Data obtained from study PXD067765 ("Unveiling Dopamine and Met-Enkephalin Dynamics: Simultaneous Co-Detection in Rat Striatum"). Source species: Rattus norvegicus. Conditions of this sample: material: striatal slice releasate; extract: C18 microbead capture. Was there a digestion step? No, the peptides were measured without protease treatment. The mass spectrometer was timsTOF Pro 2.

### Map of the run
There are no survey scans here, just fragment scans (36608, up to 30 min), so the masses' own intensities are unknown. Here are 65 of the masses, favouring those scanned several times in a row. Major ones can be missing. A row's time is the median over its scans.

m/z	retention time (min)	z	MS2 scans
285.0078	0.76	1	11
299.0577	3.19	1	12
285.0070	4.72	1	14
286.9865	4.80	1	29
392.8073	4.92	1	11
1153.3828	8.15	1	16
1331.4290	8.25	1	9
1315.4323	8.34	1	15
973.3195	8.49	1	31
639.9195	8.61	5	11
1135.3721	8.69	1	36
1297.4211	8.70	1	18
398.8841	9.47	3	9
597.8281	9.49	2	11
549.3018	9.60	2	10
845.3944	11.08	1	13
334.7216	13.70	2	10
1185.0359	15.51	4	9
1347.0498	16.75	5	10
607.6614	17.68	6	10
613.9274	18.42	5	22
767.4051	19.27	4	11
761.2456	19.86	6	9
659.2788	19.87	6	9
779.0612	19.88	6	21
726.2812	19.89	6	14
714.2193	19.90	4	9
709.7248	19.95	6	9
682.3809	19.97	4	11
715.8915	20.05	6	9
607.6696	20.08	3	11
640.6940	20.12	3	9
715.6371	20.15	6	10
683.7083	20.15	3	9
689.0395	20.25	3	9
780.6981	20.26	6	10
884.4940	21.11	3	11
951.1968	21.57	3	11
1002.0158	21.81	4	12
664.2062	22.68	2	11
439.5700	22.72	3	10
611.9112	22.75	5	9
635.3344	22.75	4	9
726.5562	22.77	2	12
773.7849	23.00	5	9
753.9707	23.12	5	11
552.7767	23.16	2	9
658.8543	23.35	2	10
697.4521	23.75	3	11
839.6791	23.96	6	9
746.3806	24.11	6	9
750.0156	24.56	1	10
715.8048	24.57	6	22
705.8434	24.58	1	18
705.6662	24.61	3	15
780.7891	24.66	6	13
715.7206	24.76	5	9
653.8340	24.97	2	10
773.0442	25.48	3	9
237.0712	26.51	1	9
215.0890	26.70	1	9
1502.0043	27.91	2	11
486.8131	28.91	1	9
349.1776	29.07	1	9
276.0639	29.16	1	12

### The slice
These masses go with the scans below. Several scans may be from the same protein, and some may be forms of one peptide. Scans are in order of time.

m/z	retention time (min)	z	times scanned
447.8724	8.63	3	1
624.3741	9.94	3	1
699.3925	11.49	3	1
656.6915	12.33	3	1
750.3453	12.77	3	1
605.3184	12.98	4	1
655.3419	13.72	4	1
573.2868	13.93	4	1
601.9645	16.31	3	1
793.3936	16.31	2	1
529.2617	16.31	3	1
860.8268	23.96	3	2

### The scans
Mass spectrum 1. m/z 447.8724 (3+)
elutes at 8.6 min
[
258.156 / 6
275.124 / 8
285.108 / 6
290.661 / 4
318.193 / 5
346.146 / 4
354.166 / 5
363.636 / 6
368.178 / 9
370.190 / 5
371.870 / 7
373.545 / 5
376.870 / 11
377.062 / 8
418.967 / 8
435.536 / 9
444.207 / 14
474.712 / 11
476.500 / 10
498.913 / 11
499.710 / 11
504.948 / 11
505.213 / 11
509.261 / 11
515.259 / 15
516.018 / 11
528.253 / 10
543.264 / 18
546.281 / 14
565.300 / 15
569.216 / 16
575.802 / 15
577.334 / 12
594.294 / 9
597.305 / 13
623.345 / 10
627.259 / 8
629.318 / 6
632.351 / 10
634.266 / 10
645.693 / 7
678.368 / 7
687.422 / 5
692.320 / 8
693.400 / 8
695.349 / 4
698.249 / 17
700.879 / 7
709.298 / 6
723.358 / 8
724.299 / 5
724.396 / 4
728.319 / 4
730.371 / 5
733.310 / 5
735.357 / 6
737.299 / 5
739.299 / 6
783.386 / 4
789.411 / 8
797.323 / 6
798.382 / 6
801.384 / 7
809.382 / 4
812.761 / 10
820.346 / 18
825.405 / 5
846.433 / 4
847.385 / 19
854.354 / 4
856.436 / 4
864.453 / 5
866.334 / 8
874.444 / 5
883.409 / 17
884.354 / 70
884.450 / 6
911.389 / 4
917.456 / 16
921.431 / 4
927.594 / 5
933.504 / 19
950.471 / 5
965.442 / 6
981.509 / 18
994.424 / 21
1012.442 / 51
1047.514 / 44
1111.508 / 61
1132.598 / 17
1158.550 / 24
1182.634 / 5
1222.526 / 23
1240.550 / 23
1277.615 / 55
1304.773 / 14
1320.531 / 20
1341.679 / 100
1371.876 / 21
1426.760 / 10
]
First choice: TEVKSVEM(ox)HHE, probability 95%
Protein: Elongation factor 1-alpha 1 (Eef1a1, P62630) (or a close relative)
Fragment annotation: 505.21 = y4-64; 528.25 = b5-17; 569.22 = y4; 698.25 = y5; 733.31 = y6-64; 797.32 = y6; 820.35 = y7-64; 856.44 = b8-64; 866.33 = y7-18; 884.35 = y7; 994.42 = y8-18; 1012.44 = y8; 1047.51 = y9-64; 1111.51 = y9; 1222.53 = y10-18; 1240.55 = y10

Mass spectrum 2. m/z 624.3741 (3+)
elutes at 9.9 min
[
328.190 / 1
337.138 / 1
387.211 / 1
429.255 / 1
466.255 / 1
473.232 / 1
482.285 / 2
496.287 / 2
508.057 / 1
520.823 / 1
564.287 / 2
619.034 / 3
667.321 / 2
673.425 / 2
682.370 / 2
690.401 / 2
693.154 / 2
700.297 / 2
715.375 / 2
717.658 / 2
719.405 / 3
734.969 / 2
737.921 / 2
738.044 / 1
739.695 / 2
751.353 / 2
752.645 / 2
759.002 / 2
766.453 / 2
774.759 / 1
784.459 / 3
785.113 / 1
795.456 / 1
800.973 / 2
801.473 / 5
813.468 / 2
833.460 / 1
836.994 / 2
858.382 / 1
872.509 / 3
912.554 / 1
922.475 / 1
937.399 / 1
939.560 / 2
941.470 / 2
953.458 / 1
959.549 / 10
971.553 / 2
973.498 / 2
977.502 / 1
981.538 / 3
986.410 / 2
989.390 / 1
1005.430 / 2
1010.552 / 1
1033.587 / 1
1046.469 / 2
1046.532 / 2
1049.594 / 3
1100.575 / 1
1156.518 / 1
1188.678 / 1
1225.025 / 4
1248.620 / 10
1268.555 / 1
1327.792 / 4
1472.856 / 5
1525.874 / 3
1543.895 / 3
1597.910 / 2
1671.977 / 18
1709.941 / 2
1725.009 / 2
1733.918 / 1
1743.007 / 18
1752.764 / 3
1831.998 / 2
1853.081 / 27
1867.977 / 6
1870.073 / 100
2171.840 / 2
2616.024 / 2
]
First choice: KAAGAGKVTKSAQKAQKAK, probability 99%
Protein: Elongation factor 1-alpha 1 (Eef1a1, P62630)
Fragment annotation: 328.19 = b4; 673.43 = y6; 690.40 = b15-18^2; 766.45 = b9-18; 784.46 = b9; 800.97 = y16^2; 801.47 = y7; 872.51 = y8; 912.55 = b10; 959.55 = y9; 981.54 = b11-18; 1188.68 = y11; 1472.86 = y14; 1525.87 = b16; 1543.90 = y15; 1671.98 = y17; 1725.01 = b18; 1743.01 = y18

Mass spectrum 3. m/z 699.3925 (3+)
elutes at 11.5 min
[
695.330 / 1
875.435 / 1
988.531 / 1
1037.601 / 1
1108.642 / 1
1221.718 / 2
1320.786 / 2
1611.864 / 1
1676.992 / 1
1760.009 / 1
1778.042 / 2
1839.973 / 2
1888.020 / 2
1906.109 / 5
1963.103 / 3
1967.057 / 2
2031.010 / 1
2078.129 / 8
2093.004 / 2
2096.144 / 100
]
First choice: KKVEKVTSHAIVKEVTQGD, probability 99%
Protein: Neurofilament medium polypeptide (Nefm, P12839)
Fragment annotation: 875.44 = y8; 988.53 = y9; 1037.60 = b9; 1108.64 = b10; 1221.72 = b11; 1320.79 = b12; 1611.86 = y15; 1676.99 = b15; 1760.01 = b16-18; 1778.04 = b16; 1839.97 = y17; 1906.11 = b17; 1963.10 = b18; 2096.14 = parent

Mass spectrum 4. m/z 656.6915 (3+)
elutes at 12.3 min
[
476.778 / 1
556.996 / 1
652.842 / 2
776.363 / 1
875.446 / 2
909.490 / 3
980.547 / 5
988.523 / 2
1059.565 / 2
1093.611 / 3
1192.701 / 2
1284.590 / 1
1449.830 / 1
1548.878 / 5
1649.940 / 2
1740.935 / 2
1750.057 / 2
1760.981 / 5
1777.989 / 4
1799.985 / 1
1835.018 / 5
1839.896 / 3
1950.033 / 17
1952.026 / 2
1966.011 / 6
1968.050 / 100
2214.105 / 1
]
Relative to scan 3, the neutral mass is about 128.10 Da lighter. The peaks in common include scan 3's y8 and y9. Moved by the same mass: that scan's b9 to 909.49 (b8 here), b10 to 980.55 (b9 here), b11 to 1093.61 (b10 here), b12 to 1192.70 (b11 here), b15 to 1548.88 (b14 here).
First choice: KVEKVTSHAIVKEVTQGD, probability 99%
Protein: Neurofilament medium polypeptide (Nefm, P12839)
Fragment annotation: 776.36 = y7; 875.45 = y8; 909.49 = b8; 980.55 = b9; 988.52 = y9; 1059.57 = y10; 1093.61 = b10; 1192.70 = b11; 1449.83 = b13; 1548.88 = b14; 1649.94 = b15; 1740.94 = y16; 1760.98 = b16-17; 1777.99 = b16; 1835.02 = b17; 1839.90 = y17; 1968.05 = parent

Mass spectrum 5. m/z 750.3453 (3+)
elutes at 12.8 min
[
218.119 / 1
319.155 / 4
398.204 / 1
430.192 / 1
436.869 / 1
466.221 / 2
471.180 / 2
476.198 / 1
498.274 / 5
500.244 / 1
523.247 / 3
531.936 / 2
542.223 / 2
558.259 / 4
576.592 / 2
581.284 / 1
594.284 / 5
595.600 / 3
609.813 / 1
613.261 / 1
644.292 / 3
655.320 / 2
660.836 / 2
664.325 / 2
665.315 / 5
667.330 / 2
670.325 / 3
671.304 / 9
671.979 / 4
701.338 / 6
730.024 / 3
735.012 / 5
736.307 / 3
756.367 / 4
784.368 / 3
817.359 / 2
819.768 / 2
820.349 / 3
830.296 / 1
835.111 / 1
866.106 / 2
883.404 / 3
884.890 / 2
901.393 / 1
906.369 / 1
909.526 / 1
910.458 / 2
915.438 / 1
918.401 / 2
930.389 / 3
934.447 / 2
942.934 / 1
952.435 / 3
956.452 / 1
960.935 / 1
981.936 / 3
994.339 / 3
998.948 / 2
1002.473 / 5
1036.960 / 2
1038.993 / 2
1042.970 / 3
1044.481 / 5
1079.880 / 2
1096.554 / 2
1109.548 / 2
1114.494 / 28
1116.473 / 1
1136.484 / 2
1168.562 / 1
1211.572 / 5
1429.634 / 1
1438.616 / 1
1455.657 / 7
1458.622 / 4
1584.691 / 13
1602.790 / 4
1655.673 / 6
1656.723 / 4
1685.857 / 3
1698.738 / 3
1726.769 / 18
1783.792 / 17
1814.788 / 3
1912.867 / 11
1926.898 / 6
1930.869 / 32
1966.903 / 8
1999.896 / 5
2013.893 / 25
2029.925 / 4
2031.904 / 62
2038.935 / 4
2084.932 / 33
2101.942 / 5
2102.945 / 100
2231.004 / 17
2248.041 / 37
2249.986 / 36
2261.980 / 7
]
First choice: RGNVAGDSKNDPPM(ox)EAAGFTAQ, probability 99%
Protein: Elongation factor 1-alpha 1 (Eef1a1, P62630)
Fragment annotation: 319.16 = y3; 466.22 = y4; 471.18 = internal PPM(ox)E; 498.27 = b5; 500.24 = b10^2; 523.25 = y5; 542.22 = internal PPM(ox)EA; 594.28 = y6; 613.26 = internal PPM(ox)EAA; 665.32 = y7; 670.33 = b7; 883.40 = b18-18^2; 952.44 = y19-18^2; 1042.97 = b21-18^2; 1114.49 = b11; 1211.57 = b12; 1438.62 = b14-17; 1455.66 = b14; 1584.69 = b15; 1726.77 = b17; 1783.79 = b18; 1912.87 = b19-18; 1930.87 = b19; 2013.89 = b20-18; 2031.90 = b20; 2038.94 = b21-64; 2084.93 = b21-18; 2102.95 = b21

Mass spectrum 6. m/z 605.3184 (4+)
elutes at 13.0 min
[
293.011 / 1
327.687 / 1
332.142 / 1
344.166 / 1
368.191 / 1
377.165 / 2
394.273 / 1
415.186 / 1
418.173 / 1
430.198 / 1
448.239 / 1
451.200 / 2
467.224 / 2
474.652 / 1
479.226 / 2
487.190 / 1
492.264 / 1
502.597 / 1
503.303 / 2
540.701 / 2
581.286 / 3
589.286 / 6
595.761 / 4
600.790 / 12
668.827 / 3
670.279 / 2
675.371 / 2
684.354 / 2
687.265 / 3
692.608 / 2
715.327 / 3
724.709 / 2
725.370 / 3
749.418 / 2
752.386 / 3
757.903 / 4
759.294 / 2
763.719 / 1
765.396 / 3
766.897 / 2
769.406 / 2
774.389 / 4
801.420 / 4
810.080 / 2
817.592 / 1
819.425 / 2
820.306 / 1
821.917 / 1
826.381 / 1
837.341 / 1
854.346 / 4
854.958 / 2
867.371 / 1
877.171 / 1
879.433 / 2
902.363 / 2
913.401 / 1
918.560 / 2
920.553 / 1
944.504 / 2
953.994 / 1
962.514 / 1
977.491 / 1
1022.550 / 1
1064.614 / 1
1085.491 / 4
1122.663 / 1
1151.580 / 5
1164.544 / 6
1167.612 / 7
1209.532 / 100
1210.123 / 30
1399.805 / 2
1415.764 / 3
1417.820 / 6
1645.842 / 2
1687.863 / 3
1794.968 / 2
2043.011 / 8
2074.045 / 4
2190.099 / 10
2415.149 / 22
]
First choice: VEEHEETFEEKLVSTKKVEK, probability 90%
Protein: Neurofilament medium polypeptide (Nefm, P12839)
Fragment annotation: 377.17 = b6^2; 503.30 = y4; 854.35 = b7; 918.56 = y8; 953.99 = y16-17^2; 962.51 = y16^2; 1151.58 = y19-17^2; 1399.81 = y12-18; 1417.82 = y12; 1794.97 = y15; 2043.01 = y17-18; 2190.10 = y18

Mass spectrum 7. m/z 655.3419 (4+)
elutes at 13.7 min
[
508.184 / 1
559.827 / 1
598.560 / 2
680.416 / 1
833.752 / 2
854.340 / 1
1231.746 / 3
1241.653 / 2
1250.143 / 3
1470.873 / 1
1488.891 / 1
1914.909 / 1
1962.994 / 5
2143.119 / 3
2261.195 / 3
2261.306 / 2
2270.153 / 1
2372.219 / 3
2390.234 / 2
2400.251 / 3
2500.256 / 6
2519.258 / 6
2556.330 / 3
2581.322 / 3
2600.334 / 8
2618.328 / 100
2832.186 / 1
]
First choice: VEEHEETFEEKLVSTKKVEKVT, probability 99%
Protein: Neurofilament medium polypeptide (Nefm, P12839)
Fragment annotation: 559.83 = y10^2; 680.42 = y12^2; 833.75 = b21^3; 854.34 = b7; 1231.75 = y11; 1241.65 = b21-17^2; 1250.14 = b21^2; 1470.87 = y13-18; 1488.89 = y13; 2143.12 = b18; 2261.20 = y19; 2372.22 = y20-18; 2390.23 = y20; 2400.25 = b20; 2519.26 = y21; 2618.33 = parent

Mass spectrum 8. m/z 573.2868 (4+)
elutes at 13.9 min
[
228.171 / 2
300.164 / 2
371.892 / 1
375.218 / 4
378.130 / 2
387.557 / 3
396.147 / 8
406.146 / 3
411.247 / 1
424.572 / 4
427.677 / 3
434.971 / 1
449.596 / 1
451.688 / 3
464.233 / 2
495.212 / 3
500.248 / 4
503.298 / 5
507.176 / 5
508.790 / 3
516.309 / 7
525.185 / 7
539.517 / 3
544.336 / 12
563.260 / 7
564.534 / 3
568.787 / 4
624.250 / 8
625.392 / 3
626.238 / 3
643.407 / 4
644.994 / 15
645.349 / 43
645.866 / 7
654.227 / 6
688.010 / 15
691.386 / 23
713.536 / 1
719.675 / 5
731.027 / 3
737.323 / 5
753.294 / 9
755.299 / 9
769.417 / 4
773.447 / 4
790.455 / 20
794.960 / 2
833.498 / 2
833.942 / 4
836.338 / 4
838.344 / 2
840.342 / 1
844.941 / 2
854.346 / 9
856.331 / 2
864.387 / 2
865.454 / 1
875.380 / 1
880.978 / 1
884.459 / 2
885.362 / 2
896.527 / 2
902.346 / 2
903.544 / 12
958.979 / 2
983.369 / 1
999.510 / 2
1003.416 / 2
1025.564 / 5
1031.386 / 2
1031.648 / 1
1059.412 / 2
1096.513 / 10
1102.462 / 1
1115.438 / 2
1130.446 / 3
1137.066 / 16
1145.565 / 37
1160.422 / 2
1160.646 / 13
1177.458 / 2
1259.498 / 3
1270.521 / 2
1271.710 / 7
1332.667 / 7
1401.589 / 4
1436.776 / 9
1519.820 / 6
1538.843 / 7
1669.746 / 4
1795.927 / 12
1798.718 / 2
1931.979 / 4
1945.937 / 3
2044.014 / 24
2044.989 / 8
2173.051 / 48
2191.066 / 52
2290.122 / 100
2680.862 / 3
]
Relative to scan 7, the neutral mass is about 328.22 Da lighter. Shared peaks include scan 7's b7. Moved by the same mass, divided by the ion's charge: that scan's y11 to 903.54 (y8 here), y12^2 to 516.31 (y9^2 here), y13 to 1160.65 (y10 here), y21 to 2191.07 (y18 here).
First choice: VEEHEETFEEKLVSTKKVE, probability 99%
Protein: Neurofilament medium polypeptide (Nefm, P12839)
Fragment annotation: 228.17 = internal KV; 375.22 = y3; 378.13 = internal EEH-18; 387.56 = y10^3; 396.15 = internal EEH; 427.68 = b7^2; 495.21 = b4; 503.30 = y4; 516.31 = y9^2; 525.19 = internal EEHE; 568.79 = parent-18^4; 624.25 = b5; 644.99 = y16^3; 645.35 = y11^2; 688.01 = y17^3; 691.39 = y6; 731.03 = y18^3; 753.29 = b6; 769.42 = y13^2; 773.45 = y7-17; 790.46 = y7; 833.94 = y14^2; 836.34 = b7-18; 854.35 = b7; 903.54 = y8; 983.37 = b8-18; 1031.65 = y9; 1102.46 = a9; 1130.45 = b9; 1145.57 = parent^2; 1160.65 = y10; 1259.50 = b10; 1271.71 = y11-18; 1436.78 = y12; 1519.82 = y13-18; 1669.75 = b14-17; 1795.93 = y15; 2044.01 = b17; 2044.99 = y17-17; 2173.05 = y18-18; 2191.07 = y18; 2290.12 = parent

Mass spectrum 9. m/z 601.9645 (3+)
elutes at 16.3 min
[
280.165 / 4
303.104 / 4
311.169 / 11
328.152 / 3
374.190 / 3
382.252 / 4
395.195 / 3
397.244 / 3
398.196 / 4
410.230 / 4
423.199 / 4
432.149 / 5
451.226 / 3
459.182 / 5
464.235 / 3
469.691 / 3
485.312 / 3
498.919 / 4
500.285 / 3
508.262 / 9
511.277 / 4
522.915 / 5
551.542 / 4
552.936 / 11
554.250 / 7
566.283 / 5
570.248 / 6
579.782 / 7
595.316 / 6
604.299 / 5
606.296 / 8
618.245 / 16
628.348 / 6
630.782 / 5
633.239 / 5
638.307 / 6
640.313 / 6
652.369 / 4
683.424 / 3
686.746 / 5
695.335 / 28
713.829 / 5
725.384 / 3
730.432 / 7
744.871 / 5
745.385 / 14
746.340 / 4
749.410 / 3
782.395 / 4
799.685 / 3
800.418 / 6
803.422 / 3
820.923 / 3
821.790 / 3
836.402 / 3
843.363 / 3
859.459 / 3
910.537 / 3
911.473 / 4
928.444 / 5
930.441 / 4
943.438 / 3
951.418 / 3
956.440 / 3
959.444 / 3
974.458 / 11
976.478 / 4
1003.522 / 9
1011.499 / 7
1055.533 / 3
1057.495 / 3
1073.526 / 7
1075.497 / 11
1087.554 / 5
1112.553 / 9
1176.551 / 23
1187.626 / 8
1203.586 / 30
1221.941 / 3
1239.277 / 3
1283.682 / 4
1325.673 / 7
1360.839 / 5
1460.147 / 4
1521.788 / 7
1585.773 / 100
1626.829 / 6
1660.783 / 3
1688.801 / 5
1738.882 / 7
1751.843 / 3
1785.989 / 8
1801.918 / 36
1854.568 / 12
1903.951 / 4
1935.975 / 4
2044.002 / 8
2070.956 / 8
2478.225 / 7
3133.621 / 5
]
First choice: FAPVNVTTEVKSVEM(ox)H, probability 99%
Protein: Elongation factor 1-alpha 1 (Eef1a1, P62630)
Fragment annotation: 303.10 = y2; 311.17 = internal PVN; 410.23 = internal PVNV; 423.20 = y7^2; 432.15 = y3; 511.28 = b5-18; 552.94 = y15^3; 554.25 = y5-64; 579.78 = y10-18^2; 618.25 = y5; 628.35 = b6; 638.31 = y11^2; 695.34 = y12^2; 744.87 = y13^2; 746.34 = y6; 956.44 = y8-18; 959.44 = b9; 974.46 = y8; 1011.50 = y9-64; 1057.50 = y9-18; 1075.50 = y9; 1112.55 = y10-64; 1176.55 = y10; 1521.79 = y14-64; 1585.77 = y14

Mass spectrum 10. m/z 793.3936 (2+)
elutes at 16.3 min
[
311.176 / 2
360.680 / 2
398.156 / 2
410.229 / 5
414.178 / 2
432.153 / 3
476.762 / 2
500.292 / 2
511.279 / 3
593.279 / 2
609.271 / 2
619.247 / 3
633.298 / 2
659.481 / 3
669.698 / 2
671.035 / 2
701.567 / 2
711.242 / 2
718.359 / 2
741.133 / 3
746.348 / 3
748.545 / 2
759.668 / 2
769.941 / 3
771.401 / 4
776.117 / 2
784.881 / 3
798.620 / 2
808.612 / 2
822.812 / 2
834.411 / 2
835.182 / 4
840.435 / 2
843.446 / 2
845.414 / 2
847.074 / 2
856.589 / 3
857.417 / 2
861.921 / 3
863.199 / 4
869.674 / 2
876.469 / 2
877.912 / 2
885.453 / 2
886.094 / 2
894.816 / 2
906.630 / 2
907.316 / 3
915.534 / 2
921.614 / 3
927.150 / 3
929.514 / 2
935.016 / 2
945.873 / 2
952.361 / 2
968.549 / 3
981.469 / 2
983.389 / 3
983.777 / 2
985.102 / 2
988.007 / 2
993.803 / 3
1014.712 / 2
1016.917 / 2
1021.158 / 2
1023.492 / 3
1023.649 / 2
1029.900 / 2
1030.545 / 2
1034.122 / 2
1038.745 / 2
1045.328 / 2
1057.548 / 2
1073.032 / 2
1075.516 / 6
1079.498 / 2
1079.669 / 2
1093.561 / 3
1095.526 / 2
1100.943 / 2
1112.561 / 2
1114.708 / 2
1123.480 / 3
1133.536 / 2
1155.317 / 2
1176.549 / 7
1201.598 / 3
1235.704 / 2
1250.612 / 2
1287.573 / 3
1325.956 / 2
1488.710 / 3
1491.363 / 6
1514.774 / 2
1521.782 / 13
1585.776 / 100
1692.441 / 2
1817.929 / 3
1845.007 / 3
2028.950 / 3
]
Compared with scan 9, the neutral mass is about 218.10 Da lighter. Recurring here: scan 9's y3, y6, y9 and y10.
First choice: PVNVTTEVKSVEM(ox)H, probability 90%
Protein: Elongation factor 1-alpha 1 (Eef1a1, P62630)
Fragment annotation: 311.18 = b3; 410.23 = b4; 432.15 = y3; 511.28 = b5; 746.35 = y6; 784.88 = parent-17^2; 840.44 = b8; 845.41 = y7; 968.55 = b9; 1075.52 = y9; 1112.56 = y10-64; 1176.55 = y10; 1488.71 = y13; 1585.78 = parent

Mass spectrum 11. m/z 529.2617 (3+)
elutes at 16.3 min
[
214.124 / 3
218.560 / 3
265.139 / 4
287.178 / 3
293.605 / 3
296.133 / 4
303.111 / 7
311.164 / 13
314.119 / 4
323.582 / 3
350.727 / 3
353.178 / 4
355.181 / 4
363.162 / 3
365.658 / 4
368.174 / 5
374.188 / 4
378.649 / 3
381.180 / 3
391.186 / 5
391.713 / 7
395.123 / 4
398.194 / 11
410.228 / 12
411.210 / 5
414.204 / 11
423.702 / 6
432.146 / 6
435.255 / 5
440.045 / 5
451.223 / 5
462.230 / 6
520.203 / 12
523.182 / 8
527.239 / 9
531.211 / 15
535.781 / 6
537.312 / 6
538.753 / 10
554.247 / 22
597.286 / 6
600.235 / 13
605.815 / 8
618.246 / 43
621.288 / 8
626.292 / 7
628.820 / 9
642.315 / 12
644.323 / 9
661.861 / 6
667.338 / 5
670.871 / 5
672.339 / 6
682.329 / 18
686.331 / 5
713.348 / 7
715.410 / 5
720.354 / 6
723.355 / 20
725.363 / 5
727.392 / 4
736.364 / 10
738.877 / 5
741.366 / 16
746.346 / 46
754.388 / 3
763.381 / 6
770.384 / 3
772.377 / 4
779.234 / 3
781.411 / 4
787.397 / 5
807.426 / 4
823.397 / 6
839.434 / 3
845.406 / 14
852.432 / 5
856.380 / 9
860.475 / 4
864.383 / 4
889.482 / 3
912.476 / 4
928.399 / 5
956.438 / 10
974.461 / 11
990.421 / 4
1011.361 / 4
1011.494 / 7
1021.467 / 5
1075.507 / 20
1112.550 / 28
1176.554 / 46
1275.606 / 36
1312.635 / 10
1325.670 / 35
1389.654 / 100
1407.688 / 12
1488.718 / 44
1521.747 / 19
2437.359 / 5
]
Same neutral mass as scan 10, at another charge and at about the same time. The peaks in common include that scan's b4, y3, y6, y7, y9, y10 and y13.
First choice: PVNVTTEVKSVEM(ox)H, probability 99%
Protein: Elongation factor 1-alpha 1 (Eef1a1, P62630)
Fragment annotation: 303.11 = y2; 311.16 = b3; 410.23 = b4; 414.20 = y7-18^2; 432.15 = y3; 531.21 = y4; 554.25 = y5-64; 600.24 = y5-18; 618.25 = y5; 642.32 = b12^2; 686.33 = y12-18^2; 723.36 = b7-18; 736.36 = y13-17^2; 741.37 = b7; 746.35 = y6; 781.41 = y7-64; 823.40 = b8-17; 845.41 = y7; 956.44 = y8-18; 974.46 = y8; 1011.49 = y9-64; 1075.51 = y9; 1112.55 = y10-64; 1176.55 = y10; 1275.61 = y11; 1389.65 = y12; 1488.72 = y13

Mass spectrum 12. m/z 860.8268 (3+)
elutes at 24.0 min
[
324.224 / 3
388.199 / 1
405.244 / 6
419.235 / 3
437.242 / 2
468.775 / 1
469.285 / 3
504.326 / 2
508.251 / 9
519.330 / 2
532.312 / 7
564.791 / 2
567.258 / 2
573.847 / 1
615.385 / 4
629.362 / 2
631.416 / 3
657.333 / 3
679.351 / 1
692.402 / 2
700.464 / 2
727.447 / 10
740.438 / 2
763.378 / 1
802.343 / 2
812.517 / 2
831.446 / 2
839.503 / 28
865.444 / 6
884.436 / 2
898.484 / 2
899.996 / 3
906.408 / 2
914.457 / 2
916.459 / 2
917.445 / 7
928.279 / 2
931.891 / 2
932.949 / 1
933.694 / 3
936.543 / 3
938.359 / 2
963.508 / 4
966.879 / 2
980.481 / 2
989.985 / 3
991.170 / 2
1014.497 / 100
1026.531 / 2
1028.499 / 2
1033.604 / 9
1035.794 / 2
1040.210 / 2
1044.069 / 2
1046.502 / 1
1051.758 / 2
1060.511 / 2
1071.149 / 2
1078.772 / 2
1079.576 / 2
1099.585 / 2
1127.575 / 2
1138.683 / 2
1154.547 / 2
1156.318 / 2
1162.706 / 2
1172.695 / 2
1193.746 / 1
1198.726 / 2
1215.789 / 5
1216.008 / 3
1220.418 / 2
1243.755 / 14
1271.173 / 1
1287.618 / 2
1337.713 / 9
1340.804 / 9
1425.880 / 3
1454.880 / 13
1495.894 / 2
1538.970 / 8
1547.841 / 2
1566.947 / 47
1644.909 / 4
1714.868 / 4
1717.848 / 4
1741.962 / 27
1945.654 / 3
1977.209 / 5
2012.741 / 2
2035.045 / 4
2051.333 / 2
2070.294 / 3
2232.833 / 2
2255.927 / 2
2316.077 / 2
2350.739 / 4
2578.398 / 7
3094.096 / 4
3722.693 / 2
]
First choice: APLHLPPIPPPLPLLPPYGYPALH, probability 99%
Protein: WAS/WASL-interacting protein family member 3 (Wipf3, Q9Z0G8)
Fragment annotation: 324.22 = internal LPL; 405.24 = internal PPIP; 419.24 = b4; 437.24 = y4; 468.78 = b9^2; 504.33 = a5; 532.31 = b5; 615.39 = internal PIPPPL; 629.36 = b6; 631.42 = internal PPLPLL; 657.33 = y6; 727.45 = b14^2; 839.50 = b8; 917.45 = y8; 936.54 = b9; 1014.50 = y9; 1033.60 = b10; 1127.58 = y10; 1243.76 = b12; 1337.71 = y12; 1340.80 = b13; 1538.97 = a15; 1547.84 = y14; 1566.95 = b15; 1644.91 = y15; 1741.96 = y16

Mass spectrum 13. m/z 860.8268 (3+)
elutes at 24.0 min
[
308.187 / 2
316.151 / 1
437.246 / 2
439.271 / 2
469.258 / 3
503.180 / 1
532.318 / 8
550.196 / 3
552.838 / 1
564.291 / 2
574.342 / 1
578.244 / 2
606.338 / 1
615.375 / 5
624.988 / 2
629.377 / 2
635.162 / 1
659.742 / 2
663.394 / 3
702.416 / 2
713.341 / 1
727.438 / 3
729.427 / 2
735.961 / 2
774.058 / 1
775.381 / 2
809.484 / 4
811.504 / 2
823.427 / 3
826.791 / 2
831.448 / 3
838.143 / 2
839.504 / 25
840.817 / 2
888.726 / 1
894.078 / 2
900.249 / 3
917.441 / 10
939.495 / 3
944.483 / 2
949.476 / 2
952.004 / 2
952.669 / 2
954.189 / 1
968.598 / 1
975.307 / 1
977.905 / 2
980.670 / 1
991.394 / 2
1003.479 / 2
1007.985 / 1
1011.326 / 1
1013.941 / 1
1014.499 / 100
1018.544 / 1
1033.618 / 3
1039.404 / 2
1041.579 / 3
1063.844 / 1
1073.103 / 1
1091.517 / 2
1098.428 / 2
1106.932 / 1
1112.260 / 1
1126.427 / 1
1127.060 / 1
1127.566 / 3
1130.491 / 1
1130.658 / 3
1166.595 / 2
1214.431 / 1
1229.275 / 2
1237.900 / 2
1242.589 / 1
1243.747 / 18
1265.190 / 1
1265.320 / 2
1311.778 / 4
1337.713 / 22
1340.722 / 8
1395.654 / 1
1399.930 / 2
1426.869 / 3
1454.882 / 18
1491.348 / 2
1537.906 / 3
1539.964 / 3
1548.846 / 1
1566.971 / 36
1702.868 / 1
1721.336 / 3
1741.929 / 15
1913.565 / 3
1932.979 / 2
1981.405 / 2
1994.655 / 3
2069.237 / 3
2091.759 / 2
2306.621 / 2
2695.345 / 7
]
Same precursor as scan 12 and at about the same time. Recurring here: scan 12's b14^2, b15, y4, y8, y9, y10, y12 and y16.
First choice: APLHLPPIPPPLPLLPPYGYPALH, probability 90%
Protein: WAS/WASL-interacting protein family member 3 (Wipf3, Q9Z0G8)
Fragment annotation: 437.25 = y4; 532.32 = b5; 564.29 = y10^2; 615.38 = internal PIPPPL; 629.38 = b6; 727.44 = b14^2; 811.50 = a8; 839.50 = b8; 917.44 = y8; 1014.50 = y9; 1033.62 = b10; 1127.57 = y10; 1130.66 = b11; 1243.75 = b12; 1337.71 = y12; 1566.97 = b15; 1741.93 = y16

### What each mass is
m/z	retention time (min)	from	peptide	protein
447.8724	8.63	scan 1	TEVKSVEM(ox)HHE	Eef1a1 (or a close relative)
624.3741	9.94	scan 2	KAAGAGKVTKSAQKAQKAK	Eef1a1
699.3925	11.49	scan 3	KKVEKVTSHAIVKEVTQGD	Nefm
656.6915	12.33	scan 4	KVEKVTSHAIVKEVTQGD	Nefm
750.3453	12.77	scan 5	RGNVAGDSKNDPPM(ox)EAAGFTAQ	Eef1a1
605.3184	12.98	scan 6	VEEHEETFEEKLVSTKKVEK	Nefm
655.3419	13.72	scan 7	VEEHEETFEEKLVSTKKVEKVT	Nefm
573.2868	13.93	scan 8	VEEHEETFEEKLVSTKKVE	Nefm
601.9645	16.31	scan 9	FAPVNVTTEVKSVEM(ox)H	Eef1a1
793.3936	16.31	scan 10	PVNVTTEVKSVEM(ox)H	Eef1a1
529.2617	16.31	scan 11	PVNVTTEVKSVEM(ox)H	Eef1a1
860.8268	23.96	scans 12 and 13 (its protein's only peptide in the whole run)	APLHLPPIPPPLPLLPPYGYPALH	Wipf3 (rests on one peptide)

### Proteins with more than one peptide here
- Scans 1, 2, 5, 9, 10 and 11: 5 peptides of Elongation factor 1-alpha 1 (Eef1a1, P62630). These scans cover residues 280-297, 322-343 and 444-462 of its 462 residues. 1 of the peptides could also come from a close relative.
- Scans 3, 4, 6, 7 and 8: 5 peptides of Neurofilament medium polypeptide (Nefm, P12839). These scans cover residues 813-846 of its 846 residues.